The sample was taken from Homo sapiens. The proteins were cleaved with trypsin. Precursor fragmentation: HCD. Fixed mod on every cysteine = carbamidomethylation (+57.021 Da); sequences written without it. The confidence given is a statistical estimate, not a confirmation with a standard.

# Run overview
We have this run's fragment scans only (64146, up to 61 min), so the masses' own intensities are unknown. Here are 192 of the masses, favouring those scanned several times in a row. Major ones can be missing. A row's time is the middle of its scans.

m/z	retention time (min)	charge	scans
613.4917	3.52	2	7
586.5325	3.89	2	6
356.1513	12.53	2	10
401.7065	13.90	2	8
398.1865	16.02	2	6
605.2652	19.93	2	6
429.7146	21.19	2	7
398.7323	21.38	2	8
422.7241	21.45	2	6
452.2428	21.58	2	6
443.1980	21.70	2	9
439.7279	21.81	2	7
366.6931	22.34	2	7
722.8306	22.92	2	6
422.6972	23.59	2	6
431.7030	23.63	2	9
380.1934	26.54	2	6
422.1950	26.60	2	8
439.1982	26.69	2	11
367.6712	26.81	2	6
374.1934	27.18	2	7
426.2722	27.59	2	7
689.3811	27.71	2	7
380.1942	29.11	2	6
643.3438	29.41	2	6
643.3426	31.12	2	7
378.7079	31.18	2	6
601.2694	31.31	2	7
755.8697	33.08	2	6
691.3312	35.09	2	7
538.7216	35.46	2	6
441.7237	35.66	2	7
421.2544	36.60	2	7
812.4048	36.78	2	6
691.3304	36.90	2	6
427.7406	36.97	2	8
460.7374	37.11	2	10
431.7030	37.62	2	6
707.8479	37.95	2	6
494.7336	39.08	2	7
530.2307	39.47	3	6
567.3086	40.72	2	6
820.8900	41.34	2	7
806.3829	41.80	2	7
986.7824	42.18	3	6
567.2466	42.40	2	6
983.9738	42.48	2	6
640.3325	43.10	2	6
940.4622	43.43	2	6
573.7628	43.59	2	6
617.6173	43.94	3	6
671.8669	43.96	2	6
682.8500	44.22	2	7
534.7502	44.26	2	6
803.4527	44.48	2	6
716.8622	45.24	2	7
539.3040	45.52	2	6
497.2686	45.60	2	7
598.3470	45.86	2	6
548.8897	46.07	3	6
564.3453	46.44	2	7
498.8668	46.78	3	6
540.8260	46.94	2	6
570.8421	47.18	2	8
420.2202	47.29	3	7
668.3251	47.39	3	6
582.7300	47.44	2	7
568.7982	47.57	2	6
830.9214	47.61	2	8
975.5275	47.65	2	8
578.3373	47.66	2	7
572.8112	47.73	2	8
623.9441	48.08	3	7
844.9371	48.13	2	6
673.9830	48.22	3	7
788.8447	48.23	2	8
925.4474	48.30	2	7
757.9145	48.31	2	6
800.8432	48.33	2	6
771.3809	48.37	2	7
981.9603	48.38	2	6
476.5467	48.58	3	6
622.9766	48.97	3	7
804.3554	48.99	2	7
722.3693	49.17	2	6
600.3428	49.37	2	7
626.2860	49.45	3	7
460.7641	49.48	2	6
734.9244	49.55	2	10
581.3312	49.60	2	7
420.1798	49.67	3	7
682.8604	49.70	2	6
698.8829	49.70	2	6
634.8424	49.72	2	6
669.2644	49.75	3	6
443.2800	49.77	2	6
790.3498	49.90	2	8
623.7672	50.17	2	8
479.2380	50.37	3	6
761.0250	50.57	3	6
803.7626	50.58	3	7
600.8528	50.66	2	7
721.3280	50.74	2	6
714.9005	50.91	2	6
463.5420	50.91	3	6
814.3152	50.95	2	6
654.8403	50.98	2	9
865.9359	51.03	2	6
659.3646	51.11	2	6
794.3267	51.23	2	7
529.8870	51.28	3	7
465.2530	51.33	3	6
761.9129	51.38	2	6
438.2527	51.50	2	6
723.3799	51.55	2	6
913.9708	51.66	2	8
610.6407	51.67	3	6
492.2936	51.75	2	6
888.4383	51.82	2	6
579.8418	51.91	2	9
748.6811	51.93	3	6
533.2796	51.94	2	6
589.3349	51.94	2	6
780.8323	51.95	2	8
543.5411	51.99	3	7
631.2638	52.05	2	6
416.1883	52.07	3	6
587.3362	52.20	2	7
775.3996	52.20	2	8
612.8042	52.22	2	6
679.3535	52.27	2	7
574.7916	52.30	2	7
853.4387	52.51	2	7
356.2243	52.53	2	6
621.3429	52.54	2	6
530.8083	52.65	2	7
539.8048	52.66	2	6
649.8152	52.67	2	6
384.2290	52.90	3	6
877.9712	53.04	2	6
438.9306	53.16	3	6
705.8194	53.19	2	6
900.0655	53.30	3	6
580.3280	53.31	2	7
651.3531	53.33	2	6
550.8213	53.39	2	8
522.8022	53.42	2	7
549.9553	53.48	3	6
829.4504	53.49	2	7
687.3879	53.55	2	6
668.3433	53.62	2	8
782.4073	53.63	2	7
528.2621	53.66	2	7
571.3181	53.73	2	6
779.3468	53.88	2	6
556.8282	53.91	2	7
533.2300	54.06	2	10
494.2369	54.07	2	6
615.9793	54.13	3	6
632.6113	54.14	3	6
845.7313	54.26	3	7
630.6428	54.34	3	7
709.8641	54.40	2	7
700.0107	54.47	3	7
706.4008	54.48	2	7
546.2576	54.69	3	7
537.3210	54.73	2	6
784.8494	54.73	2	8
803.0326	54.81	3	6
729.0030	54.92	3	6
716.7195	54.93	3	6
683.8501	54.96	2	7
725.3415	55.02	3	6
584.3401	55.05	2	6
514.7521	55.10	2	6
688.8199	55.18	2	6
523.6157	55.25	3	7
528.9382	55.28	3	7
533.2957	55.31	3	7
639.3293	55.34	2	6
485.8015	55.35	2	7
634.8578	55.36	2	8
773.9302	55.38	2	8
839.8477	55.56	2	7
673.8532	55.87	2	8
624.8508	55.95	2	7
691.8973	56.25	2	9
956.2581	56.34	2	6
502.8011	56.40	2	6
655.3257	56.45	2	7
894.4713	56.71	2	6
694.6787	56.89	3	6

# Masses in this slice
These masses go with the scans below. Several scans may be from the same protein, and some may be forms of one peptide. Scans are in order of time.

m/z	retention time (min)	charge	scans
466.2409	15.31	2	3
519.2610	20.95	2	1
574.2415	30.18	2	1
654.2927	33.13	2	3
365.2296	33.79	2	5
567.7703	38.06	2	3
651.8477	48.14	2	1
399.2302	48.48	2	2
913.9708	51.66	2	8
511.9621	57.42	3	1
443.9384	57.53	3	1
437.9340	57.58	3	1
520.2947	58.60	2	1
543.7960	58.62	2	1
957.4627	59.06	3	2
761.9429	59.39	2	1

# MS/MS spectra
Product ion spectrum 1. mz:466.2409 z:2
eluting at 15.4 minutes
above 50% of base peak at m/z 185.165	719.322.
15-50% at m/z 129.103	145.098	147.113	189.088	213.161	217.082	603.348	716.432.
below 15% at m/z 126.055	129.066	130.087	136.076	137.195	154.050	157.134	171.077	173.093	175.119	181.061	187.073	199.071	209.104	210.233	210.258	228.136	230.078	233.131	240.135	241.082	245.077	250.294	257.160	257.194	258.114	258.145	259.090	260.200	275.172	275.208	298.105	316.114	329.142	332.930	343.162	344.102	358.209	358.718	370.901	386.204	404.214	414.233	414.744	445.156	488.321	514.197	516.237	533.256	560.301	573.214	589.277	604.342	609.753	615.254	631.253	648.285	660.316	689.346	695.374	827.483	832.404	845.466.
Ion assignments: 147.113 (y1+ +K); 275.172 (y2+ +Q); 404.214 (y3+ +E); 533.256 (y4+ +E); 648.285 (y5+ +D); 719.322 (y6+ +A); 832.404 (y7+ +I); 213.161 (b2+ +VI); 129.103 (y1-H2O+); 130.087 (y1-NH3+); 257.160 (y2-H2O+); 258.145 (y2-NH3+); 386.204 (y3-H2O+); 631.253 (y5-NH3+); 185.165 (a2+); 187.073 (internal AD); 217.082 (internal DE-CO); 245.077 (internal DE); 298.105 (internal ADE-H2O); 316.114 (internal ADE); 445.156 (internal ADEE)
Call: VIADEEQK - 99%

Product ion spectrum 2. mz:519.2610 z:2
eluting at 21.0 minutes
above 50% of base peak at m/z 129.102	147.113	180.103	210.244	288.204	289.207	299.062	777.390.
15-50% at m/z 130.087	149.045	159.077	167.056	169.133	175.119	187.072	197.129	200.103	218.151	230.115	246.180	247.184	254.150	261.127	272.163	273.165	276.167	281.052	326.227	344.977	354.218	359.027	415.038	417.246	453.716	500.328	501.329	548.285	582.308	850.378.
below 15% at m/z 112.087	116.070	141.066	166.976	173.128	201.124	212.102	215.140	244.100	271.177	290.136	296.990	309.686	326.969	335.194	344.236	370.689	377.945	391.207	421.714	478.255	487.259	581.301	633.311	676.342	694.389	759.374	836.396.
Ion assignments: 147.113 (y1+ +K); 218.151 (y2+ +A); 417.246 (y4+ +AQ); 548.285 (y5+ +M); 676.342 (y6+ +Q); 777.390 (y7+ +T); 261.127 (b2+ +LM[Oxidation]); 129.102 (y1-H2O+); 130.087 (y1-NH3+); 201.124 (y2-NH3+); 759.374 (y7-H2O+); 453.716 (y8-H2O++); 197.129 (b2-CH4SO+); 487.259 (p-CH4SO++)
Call: LM[Oxidation]TQMAQAK - 99%

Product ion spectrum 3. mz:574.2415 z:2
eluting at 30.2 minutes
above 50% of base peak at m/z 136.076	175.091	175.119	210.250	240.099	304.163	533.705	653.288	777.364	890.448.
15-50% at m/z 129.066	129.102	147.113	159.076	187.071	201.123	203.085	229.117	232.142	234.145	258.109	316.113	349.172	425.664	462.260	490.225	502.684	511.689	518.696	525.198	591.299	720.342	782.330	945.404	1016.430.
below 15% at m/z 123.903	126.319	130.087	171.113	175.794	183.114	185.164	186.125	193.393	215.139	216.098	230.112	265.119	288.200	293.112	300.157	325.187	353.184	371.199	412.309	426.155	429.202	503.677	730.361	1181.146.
Ion assignments: 175.119 (y1+ +R); 304.163 (y2+ +E); 490.225 (y4+ +AD); 653.288 (y5+ +Y); 782.330 (y6+ +E); 945.404 (y7+ +Y); 1016.430 (y8+ +A); 203.085 (b2+ +MA); 175.091 (a2+); 316.113 (internal ADE); 136.076 (immonium Y)
Call: MAYEYADER - 99%

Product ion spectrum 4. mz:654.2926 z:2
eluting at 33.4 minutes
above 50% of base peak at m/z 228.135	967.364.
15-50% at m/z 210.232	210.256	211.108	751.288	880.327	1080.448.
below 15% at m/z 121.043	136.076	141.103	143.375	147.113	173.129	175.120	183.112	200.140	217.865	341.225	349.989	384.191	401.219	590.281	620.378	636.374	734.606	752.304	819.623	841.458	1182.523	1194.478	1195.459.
Ion assignments: -
Call: unassigned

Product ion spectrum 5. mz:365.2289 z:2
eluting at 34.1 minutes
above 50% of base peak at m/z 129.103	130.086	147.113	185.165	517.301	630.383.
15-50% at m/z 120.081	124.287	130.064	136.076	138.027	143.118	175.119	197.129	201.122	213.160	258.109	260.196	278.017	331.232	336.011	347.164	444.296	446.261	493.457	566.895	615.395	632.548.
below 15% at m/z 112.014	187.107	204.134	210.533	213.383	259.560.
Ion assignments: 147.113 (y1+ +K); 260.196 (y2+ +L); 331.232 (y3+ +A); 446.261 (y4+ +D); 517.301 (y5+ +A); 630.383 (y6+ +L); 213.160 (b2+ +VL); 129.103 (y1-H2O+); 130.086 (y1-NH3+); 185.165 (a2+); 258.109 (internal ADA)
Call: VLADALK - 99%

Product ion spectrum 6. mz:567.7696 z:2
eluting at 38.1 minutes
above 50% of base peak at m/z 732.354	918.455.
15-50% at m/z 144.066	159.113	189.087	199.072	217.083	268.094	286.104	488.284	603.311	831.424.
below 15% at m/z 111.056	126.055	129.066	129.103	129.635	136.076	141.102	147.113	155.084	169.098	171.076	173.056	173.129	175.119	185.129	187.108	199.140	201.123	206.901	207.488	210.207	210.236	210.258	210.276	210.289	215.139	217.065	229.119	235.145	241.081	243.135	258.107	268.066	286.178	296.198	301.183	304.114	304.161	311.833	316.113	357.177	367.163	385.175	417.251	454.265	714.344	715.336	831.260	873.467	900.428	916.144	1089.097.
Ion assignments: 175.119 (y1+ +R); 304.161 (y2+ +E); 417.251 (y3+ +L); 488.284 (y4+ +A); 603.311 (y5+ +D); 732.354 (y6+ +E); 831.424 (y7+ +V); 918.455 (y8+ +S); 217.083 (b2+ +DT); 304.114 (b3+ +S); 714.344 (y6-H2O+); 199.072 (b2-H2O+); 286.104 (b3-H2O+); 385.175 (b4-H2O+); 189.087 (a2+); 159.113 (internal SV-CO); 169.098 (internal SV-H2O); 185.129 (internal AL); 187.108 (internal SV); 201.123 (internal VE-CO); 215.139 (internal LE-CO); 229.119 (internal VE); 243.135 (internal LE); 316.113 (internal EDA)
Call: DTSVEDALER - 99%

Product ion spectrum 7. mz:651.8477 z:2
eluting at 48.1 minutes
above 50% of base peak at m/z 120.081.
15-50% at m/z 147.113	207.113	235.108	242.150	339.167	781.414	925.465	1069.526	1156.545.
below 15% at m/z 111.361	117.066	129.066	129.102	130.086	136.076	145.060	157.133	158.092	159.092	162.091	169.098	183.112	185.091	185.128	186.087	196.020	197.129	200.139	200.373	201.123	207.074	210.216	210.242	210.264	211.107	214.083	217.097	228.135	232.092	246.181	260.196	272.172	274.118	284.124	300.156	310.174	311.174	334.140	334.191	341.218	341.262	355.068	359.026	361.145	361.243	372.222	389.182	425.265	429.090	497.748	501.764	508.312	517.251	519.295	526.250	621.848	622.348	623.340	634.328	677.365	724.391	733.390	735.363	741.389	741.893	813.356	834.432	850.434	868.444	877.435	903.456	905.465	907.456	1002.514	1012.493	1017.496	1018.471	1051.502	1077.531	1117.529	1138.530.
Ion assignments: -
Call: no confident match
A peptide near this m/z would explain some peaks: LADPAVTDFPAGK, charge 2, m/z 651.34; its peaks: 147.113 (y1+); 185.128 (b2+); 300.156 (b3+); 372.222 (y4+); 519.295 (y5+); 735.363 (y7+); 834.432 (y8+)

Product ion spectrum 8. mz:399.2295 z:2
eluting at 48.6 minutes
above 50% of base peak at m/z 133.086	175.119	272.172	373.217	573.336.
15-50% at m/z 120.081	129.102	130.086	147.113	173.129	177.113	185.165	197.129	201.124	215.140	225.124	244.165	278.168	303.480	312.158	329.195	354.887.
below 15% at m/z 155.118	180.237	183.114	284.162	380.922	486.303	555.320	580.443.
Ion assignments: 175.119 (y1+ +R); 272.172 (y2+ +P); 373.217 (y3+ +T); 486.303 (y4+ +L); 573.336 (y5+ +S); 225.124 (b2+ +[Gln->pyro-Glu]-QL); 312.158 (b3+ +S); 555.320 (y5-H2O+); 278.168 (y5-H2O++); 197.129 (a2+); 284.162 (a3+); 173.129 (internal LS-CO); 183.114 (internal LS-H2O); 201.124 (internal LS); 215.140 (internal LT)
Call: [Gln->pyro-Glu]-QLSLTPR - 99%

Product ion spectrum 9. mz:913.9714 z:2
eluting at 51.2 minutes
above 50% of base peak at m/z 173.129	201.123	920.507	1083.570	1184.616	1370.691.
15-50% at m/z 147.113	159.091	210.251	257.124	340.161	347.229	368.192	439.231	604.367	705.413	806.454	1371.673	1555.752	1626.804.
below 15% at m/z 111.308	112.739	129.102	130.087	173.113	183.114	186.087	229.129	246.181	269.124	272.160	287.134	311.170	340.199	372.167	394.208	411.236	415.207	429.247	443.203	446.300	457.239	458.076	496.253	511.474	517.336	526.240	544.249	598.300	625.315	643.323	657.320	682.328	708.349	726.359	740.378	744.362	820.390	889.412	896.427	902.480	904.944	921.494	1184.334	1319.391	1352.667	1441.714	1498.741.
Ion assignments: 147.113 (y1+ +K); 246.181 (y2+ +V); 347.229 (y3+ +T); 446.300 (y4+ +V); 517.336 (y5+ +A); 604.367 (y6+ +S); 705.413 (y7+ +T); 806.454 (y8+ +T); 920.507 (y9+ +N); 1083.570 (y10+ +Y); 1184.616 (y11+ +T); 1370.691 (y12+ +W); 1441.714 (y13+ +A); 1498.741 (y14+ +G); 1555.752 (y15+ +G); 1626.804 (y16+ +A); 201.123 (b2+ +TV); 272.160 (b3+ +A); 457.239 (b6+ +GGA); 643.323 (b7+ +W); 744.362 (b8+ +T); 129.102 (y1-H2O+); 130.087 (y1-NH3+); 902.480 (y9-H2O+); 1352.667 (y12-H2O+); 183.114 (b2-H2O+); 311.170 (b4-H2O+); 368.192 (b5-H2O+); 439.231 (b6-H2O+); 625.315 (b7-H2O+); 726.359 (b8-H2O+); 889.412 (b9-H2O+); 173.129 (a2+); 429.247 (a6+); 186.087 (internal AGG); 257.124 (internal AGGA); 372.167 (internal GGAW); 159.091 (immonium W)
Call: TVAGGAWTYNTTSAVTVK - 99%

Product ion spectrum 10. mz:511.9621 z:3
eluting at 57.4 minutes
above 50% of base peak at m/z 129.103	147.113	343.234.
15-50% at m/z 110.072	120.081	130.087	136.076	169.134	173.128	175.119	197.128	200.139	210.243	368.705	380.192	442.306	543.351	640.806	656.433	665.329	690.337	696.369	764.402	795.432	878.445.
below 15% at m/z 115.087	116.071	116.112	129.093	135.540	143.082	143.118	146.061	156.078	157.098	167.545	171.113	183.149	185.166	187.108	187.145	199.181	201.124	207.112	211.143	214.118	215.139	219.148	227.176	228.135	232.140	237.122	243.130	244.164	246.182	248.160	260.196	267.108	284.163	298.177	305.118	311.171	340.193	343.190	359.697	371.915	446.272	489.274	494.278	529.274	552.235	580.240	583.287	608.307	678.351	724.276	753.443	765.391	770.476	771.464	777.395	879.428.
Ion assignments: 147.113 (y1+ +K); 246.182 (y2+ +V); 343.234 (y3+ +P); 442.306 (y4+ +V); 543.351 (y5+ +T); 656.433 (y6+ +L); 770.476 (y7+ +N); 243.130 (b2+ +LE); 380.192 (b3+ +H); 608.307 (b5+ +ID); 665.329 (b6+ +G); 764.402 (b7+ +V); 878.445 (b8+ +N); 129.103 (y1-H2O+); 130.087 (y1-NH3+); 753.443 (y7-NH3+); 215.139 (a2+); 298.177 (internal TVP); 110.072 (immonium H)
Call: LEHIDGVNLTVPVK - 99%

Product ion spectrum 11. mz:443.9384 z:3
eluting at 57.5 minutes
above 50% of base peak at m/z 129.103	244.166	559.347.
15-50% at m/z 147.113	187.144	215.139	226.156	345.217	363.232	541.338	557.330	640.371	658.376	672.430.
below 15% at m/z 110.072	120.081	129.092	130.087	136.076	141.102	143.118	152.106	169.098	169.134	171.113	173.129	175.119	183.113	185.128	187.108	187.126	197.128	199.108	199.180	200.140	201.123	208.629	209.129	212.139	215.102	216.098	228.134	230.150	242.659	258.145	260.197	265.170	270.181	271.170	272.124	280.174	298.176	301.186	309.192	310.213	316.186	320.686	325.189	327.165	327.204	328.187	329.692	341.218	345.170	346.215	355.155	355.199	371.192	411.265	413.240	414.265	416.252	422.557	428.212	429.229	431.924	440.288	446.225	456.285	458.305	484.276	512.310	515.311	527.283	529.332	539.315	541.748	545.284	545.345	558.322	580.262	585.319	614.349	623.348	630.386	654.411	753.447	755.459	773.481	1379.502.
Ion assignments: 147.113 (y1+ +K); 244.166 (y2+ +P); 345.217 (y3+ +T); 458.305 (y4+ +L); 559.347 (y5+ +T); 280.174 (y5++); 672.430 (y6+ +I); 773.481 (y7+ +T); 230.150 (b2+ +TK); 557.330 (b5+ +DVL); 658.376 (b6+ +T); 329.692 (b6++); 129.103 (y1-H2O+); 130.087 (y1-NH3+); 226.156 (y2-H2O+); 327.204 (y3-H2O+); 328.187 (y3-NH3+); 440.288 (y4-H2O+); 541.338 (y5-H2O+); 271.170 (y5-H2O++); 654.411 (y6-H2O+); 755.459 (y7-H2O+); 212.139 (b2-H2O+); 327.165 (b3-H2O+); 539.315 (b5-H2O+); 640.371 (b6-H2O+); 320.686 (b6-H2O++); 753.447 (b7-H2O+); 529.332 (a5+); 630.386 (a6+); 171.113 (internal TP-CO); 187.108 (internal DV-CO); 187.144 (internal LT-CO); 197.128 (internal LT-H2O); 199.108 (internal TP); 215.102 (internal DV); 215.139 (internal LT); 298.176 (internal TIT-H2O); 316.186 (internal TIT); 413.240 (internal TLTP); 456.285 (internal KDVL)
Call: TKDVLTITLTPK - 99%

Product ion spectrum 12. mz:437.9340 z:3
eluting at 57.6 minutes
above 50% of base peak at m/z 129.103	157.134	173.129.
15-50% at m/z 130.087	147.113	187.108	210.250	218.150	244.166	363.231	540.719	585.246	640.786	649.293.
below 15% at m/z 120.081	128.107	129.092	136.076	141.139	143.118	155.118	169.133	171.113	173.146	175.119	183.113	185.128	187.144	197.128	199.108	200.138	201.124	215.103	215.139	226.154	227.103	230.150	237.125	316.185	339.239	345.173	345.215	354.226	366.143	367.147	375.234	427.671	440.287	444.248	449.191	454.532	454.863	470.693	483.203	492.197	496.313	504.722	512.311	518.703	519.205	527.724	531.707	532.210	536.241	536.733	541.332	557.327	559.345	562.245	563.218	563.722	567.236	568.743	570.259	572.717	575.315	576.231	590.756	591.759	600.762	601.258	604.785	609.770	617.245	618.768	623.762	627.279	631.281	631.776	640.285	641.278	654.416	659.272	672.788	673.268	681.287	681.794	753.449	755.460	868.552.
Ion assignments: -
Call: unidentified

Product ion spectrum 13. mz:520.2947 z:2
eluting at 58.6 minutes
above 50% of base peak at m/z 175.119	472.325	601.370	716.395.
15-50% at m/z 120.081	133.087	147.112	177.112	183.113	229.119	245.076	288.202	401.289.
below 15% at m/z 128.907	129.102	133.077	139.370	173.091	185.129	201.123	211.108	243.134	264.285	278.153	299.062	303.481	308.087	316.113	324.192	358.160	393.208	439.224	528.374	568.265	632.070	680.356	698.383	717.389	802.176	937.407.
Ion assignments: 175.119 (y1+ +R); 288.202 (y2+ +L); 401.289 (y3+ +L); 472.325 (y4+ +A); 601.370 (y5+ +E); 716.395 (y6+ +D); 211.108 (b2+ +[Gln->pyro-Glu]-QV); 324.192 (b3+ +L); 439.224 (b4+ +D); 568.265 (b5+ +E); 698.383 (y6-H2O+); 183.113 (a2+); 185.129 (internal AL); 201.123 (internal LD-CO); 229.119 (internal LD); 245.076 (internal DE); 316.113 (internal DEA); 358.160 (internal LDE)
Call: [Gln->pyro-Glu]-QVLDEALLR - 99%

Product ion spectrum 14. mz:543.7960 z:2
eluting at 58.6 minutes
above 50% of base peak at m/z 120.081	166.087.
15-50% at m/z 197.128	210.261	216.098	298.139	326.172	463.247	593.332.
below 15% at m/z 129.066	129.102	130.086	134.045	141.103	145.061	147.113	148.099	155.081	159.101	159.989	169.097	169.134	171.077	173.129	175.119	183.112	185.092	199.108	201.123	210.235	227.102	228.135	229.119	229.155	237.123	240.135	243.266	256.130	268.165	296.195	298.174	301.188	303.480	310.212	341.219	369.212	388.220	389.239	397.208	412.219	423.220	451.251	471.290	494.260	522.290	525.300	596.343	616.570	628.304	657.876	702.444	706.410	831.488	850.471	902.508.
Ion assignments: 166.087 (y1+ +F); 237.123 (y2+ +A); 169.097 (b2+ +AP); 298.139 (b3+ +E); 397.208 (b4+ +V); 494.260 (b5+ +P); 593.332 (b6+ +V); 706.410 (b7+ +I); 850.471 (b9+ +SG); 141.103 (a2+); 369.212 (a4+); 129.066 (internal GA); 145.061 (internal SG); 169.134 (internal VP-CO); 173.129 (internal IS-CO); 183.112 (internal IS-H2O); 197.128 (internal VP); 199.108 (internal PE-CO); 201.123 (internal IS); 216.098 (internal SGA); 227.102 (internal PE); 229.119 (internal EV); 296.195 (internal VPV); 310.212 (internal PVI); 326.172 (internal PEV); 522.290 (internal PEVPV); 525.300 (internal PVISGA); 120.081 (immonium F)
Call: APEVPVISGAF - 99%

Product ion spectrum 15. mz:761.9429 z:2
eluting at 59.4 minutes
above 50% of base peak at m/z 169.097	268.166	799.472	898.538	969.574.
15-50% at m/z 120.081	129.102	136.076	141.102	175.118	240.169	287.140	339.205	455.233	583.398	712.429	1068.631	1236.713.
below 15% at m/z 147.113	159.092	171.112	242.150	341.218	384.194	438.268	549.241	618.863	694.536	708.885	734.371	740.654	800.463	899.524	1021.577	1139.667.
Ion assignments: 175.118 (y1+ +R); 583.398 (y5+); 712.429 (y6+ +E); 799.472 (y7+ +S); 898.538 (y8+ +V); 969.574 (y9+ +A); 1068.631 (y10+ +V); 1139.667 (y11+ +A); 1236.713 (y12+ +P); 618.863 (y12++); 287.140 (b2+ +[Acetyl]-ML); 384.194 (b3+ +P); 455.233 (b4+ +A); 141.102 (internal PA-CO); 169.097 (internal PA); 171.112 (internal AV); 242.150 (internal AVA); 268.166 (internal PAV); 341.218 (internal AVAV); 438.268 (internal PAVAV)
Call: [Acetyl]-MLPAVAVSEPVVLR - 99%

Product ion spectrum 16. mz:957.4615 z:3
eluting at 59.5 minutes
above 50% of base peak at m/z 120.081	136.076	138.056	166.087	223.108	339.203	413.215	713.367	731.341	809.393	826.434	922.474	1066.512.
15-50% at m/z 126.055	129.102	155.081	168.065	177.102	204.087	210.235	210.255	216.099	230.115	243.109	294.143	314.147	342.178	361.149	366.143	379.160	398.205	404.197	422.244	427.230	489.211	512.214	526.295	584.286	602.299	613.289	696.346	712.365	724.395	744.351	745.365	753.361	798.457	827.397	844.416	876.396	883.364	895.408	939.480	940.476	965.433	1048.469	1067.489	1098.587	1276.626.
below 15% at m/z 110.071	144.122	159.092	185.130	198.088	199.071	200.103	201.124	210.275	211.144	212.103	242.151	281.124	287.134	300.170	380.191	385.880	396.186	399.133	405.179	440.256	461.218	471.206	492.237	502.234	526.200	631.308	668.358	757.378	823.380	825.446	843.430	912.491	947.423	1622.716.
Ion assignments: 166.087 (y1+ +F); 223.108 (y2+ +G); 294.143 (y3+ +A); 230.115 (b3+ +AGT); 489.211 (b5+ +CV); 602.299 (b6+ +L); 731.341 (b7+ +E); 965.433 (b9+ +YA); 1276.626 (b12+ +TPL); 405.179 (y4-NH3+); 212.103 (b3-H2O+); 471.206 (b5-H2O+); 584.286 (b6-H2O+); 876.396 (b8-H2O+); 947.423 (b9-H2O+); 1048.469 (b10-H2O+); 461.218 (a5+); 287.134 (internal SQA); 339.203 (internal PLQ); 361.149 (internal SQY-H2O); 379.160 (internal SQY); 502.234 (internal CVLE); 526.200 (internal M[Oxidation]SQY); 120.081 (immonium F); 136.076 (immonium Y)
Call: AGTCVLEYATPLQTLFAM[Oxidation]SQYSQAGF - 90%

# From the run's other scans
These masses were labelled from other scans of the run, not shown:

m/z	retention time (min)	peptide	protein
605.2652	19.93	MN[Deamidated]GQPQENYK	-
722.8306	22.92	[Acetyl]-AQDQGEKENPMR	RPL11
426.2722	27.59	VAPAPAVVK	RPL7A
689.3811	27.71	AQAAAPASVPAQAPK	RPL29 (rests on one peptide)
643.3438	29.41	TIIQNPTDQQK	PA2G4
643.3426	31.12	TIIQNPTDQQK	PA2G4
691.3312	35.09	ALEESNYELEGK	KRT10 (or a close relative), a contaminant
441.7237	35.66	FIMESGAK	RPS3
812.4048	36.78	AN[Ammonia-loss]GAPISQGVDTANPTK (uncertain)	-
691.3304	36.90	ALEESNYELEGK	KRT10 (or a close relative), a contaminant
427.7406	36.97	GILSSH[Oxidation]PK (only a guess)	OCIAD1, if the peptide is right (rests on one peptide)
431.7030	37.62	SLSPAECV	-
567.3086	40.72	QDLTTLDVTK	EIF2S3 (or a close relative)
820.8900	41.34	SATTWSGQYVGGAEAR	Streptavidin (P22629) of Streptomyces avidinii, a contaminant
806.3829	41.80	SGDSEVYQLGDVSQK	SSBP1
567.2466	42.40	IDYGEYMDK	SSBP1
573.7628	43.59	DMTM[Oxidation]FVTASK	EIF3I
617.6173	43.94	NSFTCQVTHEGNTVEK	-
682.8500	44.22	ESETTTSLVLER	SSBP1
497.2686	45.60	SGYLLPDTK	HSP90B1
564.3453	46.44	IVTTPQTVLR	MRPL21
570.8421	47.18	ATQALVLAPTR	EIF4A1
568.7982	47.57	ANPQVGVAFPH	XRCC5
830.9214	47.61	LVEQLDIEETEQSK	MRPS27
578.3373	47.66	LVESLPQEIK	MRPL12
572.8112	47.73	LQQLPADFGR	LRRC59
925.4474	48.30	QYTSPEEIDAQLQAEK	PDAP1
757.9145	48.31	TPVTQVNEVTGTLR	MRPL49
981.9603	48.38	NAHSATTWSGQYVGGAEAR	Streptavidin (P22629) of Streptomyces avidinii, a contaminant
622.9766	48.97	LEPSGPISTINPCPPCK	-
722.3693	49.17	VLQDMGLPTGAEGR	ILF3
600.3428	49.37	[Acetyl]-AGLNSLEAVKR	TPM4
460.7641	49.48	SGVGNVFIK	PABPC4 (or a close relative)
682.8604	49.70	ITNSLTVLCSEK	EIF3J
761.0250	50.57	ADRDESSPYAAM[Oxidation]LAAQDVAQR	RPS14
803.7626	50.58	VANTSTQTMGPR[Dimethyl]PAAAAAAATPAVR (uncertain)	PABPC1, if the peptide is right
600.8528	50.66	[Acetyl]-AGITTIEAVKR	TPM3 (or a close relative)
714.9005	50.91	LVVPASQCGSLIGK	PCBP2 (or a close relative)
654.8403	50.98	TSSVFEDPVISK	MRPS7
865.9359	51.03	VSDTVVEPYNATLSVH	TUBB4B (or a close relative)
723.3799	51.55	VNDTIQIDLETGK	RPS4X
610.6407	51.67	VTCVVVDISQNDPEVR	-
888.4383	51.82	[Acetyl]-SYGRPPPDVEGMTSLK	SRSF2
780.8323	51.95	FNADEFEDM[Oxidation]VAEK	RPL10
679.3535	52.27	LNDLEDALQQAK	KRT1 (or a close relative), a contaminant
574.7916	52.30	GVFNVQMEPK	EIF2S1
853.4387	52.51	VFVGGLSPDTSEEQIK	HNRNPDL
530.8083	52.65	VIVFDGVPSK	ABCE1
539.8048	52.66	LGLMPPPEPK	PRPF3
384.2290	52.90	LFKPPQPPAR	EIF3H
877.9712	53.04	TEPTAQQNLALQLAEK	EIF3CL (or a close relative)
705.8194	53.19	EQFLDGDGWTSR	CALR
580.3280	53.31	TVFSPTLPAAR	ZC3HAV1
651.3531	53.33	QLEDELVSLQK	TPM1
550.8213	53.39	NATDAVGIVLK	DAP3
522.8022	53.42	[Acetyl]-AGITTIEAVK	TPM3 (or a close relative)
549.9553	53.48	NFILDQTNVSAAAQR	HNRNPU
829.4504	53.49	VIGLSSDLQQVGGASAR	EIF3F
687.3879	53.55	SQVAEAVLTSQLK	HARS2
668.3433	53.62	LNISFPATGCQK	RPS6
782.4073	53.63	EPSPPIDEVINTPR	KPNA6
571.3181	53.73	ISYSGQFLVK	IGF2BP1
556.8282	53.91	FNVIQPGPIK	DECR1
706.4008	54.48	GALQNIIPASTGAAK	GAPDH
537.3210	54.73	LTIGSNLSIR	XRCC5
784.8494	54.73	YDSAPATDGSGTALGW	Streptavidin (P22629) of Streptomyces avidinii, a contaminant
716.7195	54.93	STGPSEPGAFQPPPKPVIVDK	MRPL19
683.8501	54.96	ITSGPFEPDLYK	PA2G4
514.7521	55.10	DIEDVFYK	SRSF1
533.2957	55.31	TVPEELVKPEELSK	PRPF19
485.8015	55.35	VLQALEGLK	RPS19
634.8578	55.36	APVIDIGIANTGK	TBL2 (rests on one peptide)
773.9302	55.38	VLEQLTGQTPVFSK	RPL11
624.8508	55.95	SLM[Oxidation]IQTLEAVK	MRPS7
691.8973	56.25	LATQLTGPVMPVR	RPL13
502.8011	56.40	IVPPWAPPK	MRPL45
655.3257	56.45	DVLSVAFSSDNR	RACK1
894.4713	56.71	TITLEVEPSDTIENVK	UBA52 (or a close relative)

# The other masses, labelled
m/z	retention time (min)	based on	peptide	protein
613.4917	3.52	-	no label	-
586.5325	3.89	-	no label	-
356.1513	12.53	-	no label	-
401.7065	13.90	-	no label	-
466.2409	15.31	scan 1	VIADEEQK	TRIM44
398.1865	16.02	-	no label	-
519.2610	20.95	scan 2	LM[Oxidation]TQMAQAK	TRIM44
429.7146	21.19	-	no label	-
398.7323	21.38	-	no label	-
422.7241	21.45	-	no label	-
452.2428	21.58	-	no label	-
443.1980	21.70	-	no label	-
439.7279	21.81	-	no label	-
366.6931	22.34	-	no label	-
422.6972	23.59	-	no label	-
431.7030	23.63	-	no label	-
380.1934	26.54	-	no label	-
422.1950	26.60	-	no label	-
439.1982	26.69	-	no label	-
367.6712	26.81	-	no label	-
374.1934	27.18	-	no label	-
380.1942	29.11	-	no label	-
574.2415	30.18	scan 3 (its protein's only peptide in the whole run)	MAYEYADER	MRPS14 (rests on one peptide)
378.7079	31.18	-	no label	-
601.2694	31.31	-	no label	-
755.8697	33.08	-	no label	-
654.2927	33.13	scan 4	no label	-
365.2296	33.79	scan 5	VLADALK	RPS15A (or a close relative)
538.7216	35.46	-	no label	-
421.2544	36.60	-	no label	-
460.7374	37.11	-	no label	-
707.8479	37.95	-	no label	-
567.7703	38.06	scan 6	DTSVEDALER	MRPL24
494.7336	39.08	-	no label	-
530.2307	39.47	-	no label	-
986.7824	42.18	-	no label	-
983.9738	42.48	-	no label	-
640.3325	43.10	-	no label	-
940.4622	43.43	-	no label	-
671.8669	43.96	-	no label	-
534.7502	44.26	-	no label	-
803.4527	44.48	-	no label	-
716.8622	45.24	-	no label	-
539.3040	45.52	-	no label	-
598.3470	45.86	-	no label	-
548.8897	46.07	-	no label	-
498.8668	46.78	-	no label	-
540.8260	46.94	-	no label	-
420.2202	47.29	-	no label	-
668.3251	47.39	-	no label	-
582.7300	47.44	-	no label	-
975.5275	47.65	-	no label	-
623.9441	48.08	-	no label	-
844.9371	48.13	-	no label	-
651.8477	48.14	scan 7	no label	-
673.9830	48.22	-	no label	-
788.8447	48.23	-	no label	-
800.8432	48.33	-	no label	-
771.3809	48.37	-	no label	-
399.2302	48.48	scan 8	[Gln->pyro-Glu]-QLSLTPR	MRPL39
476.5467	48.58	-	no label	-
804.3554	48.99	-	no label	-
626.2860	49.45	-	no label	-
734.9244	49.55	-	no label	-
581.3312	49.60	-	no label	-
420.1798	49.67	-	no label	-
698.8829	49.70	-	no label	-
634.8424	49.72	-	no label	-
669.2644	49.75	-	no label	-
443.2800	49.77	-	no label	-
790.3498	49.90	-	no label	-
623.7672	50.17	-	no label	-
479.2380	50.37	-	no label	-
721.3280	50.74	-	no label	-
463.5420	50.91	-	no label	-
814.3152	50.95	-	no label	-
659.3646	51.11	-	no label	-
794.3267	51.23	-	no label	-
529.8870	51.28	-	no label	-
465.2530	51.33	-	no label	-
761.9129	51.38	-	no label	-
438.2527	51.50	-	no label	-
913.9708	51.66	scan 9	TVAGGAWTYNTTSAVTVK	RPL37A
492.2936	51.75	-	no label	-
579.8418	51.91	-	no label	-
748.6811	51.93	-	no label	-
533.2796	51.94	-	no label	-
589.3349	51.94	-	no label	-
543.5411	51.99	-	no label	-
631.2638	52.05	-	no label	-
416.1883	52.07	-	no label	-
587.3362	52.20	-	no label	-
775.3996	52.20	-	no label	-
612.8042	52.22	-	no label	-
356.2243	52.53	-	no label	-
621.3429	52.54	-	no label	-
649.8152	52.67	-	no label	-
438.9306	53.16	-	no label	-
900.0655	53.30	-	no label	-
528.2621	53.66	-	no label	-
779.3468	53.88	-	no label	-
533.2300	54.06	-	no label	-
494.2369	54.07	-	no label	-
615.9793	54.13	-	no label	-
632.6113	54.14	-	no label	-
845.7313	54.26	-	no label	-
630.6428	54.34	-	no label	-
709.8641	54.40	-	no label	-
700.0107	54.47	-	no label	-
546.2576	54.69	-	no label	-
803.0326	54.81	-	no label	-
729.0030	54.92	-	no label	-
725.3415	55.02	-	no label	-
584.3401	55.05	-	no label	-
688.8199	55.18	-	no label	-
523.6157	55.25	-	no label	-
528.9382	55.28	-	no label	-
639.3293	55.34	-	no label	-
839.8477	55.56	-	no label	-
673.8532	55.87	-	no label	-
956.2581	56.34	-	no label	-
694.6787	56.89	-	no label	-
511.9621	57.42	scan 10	LEHIDGVNLTVPVK	RPUSD3
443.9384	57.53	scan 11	TKDVLTITLTPK	-
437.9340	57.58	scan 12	no label	-
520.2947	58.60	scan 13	[Gln->pyro-Glu]-QVLDEALLR	RPUSD3
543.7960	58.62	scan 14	APEVPVISGAF	MRPL39
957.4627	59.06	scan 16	AGTCVLEYATPLQTLFAM[Oxidation]SQYSQAGF	STING1
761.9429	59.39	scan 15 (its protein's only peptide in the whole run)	[Acetyl]-MLPAVAVSEPVVLR	AIMP1 (rests on one peptide)

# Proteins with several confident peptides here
- Scans 1 and 2: 2 peptides of Tripartite motif-containing protein 44 (TRIM44, Q96DX7). These scans cover residues 269-276 and 306-314 of its 344 residues.
- Scans 8 and 14: 2 peptides of Large ribosomal subunit protein mL39 (MRPL39, Q9NYK5). These scans cover residues 55-61 and 169-179 of its 338 residues.
- Scans 10 and 13: 2 peptides of Mitochondrial mRNA pseudouridine synthase RPUSD3 (RPUSD3, Q6P087). These scans cover residues 192-205 and 288-296 of its 351 residues.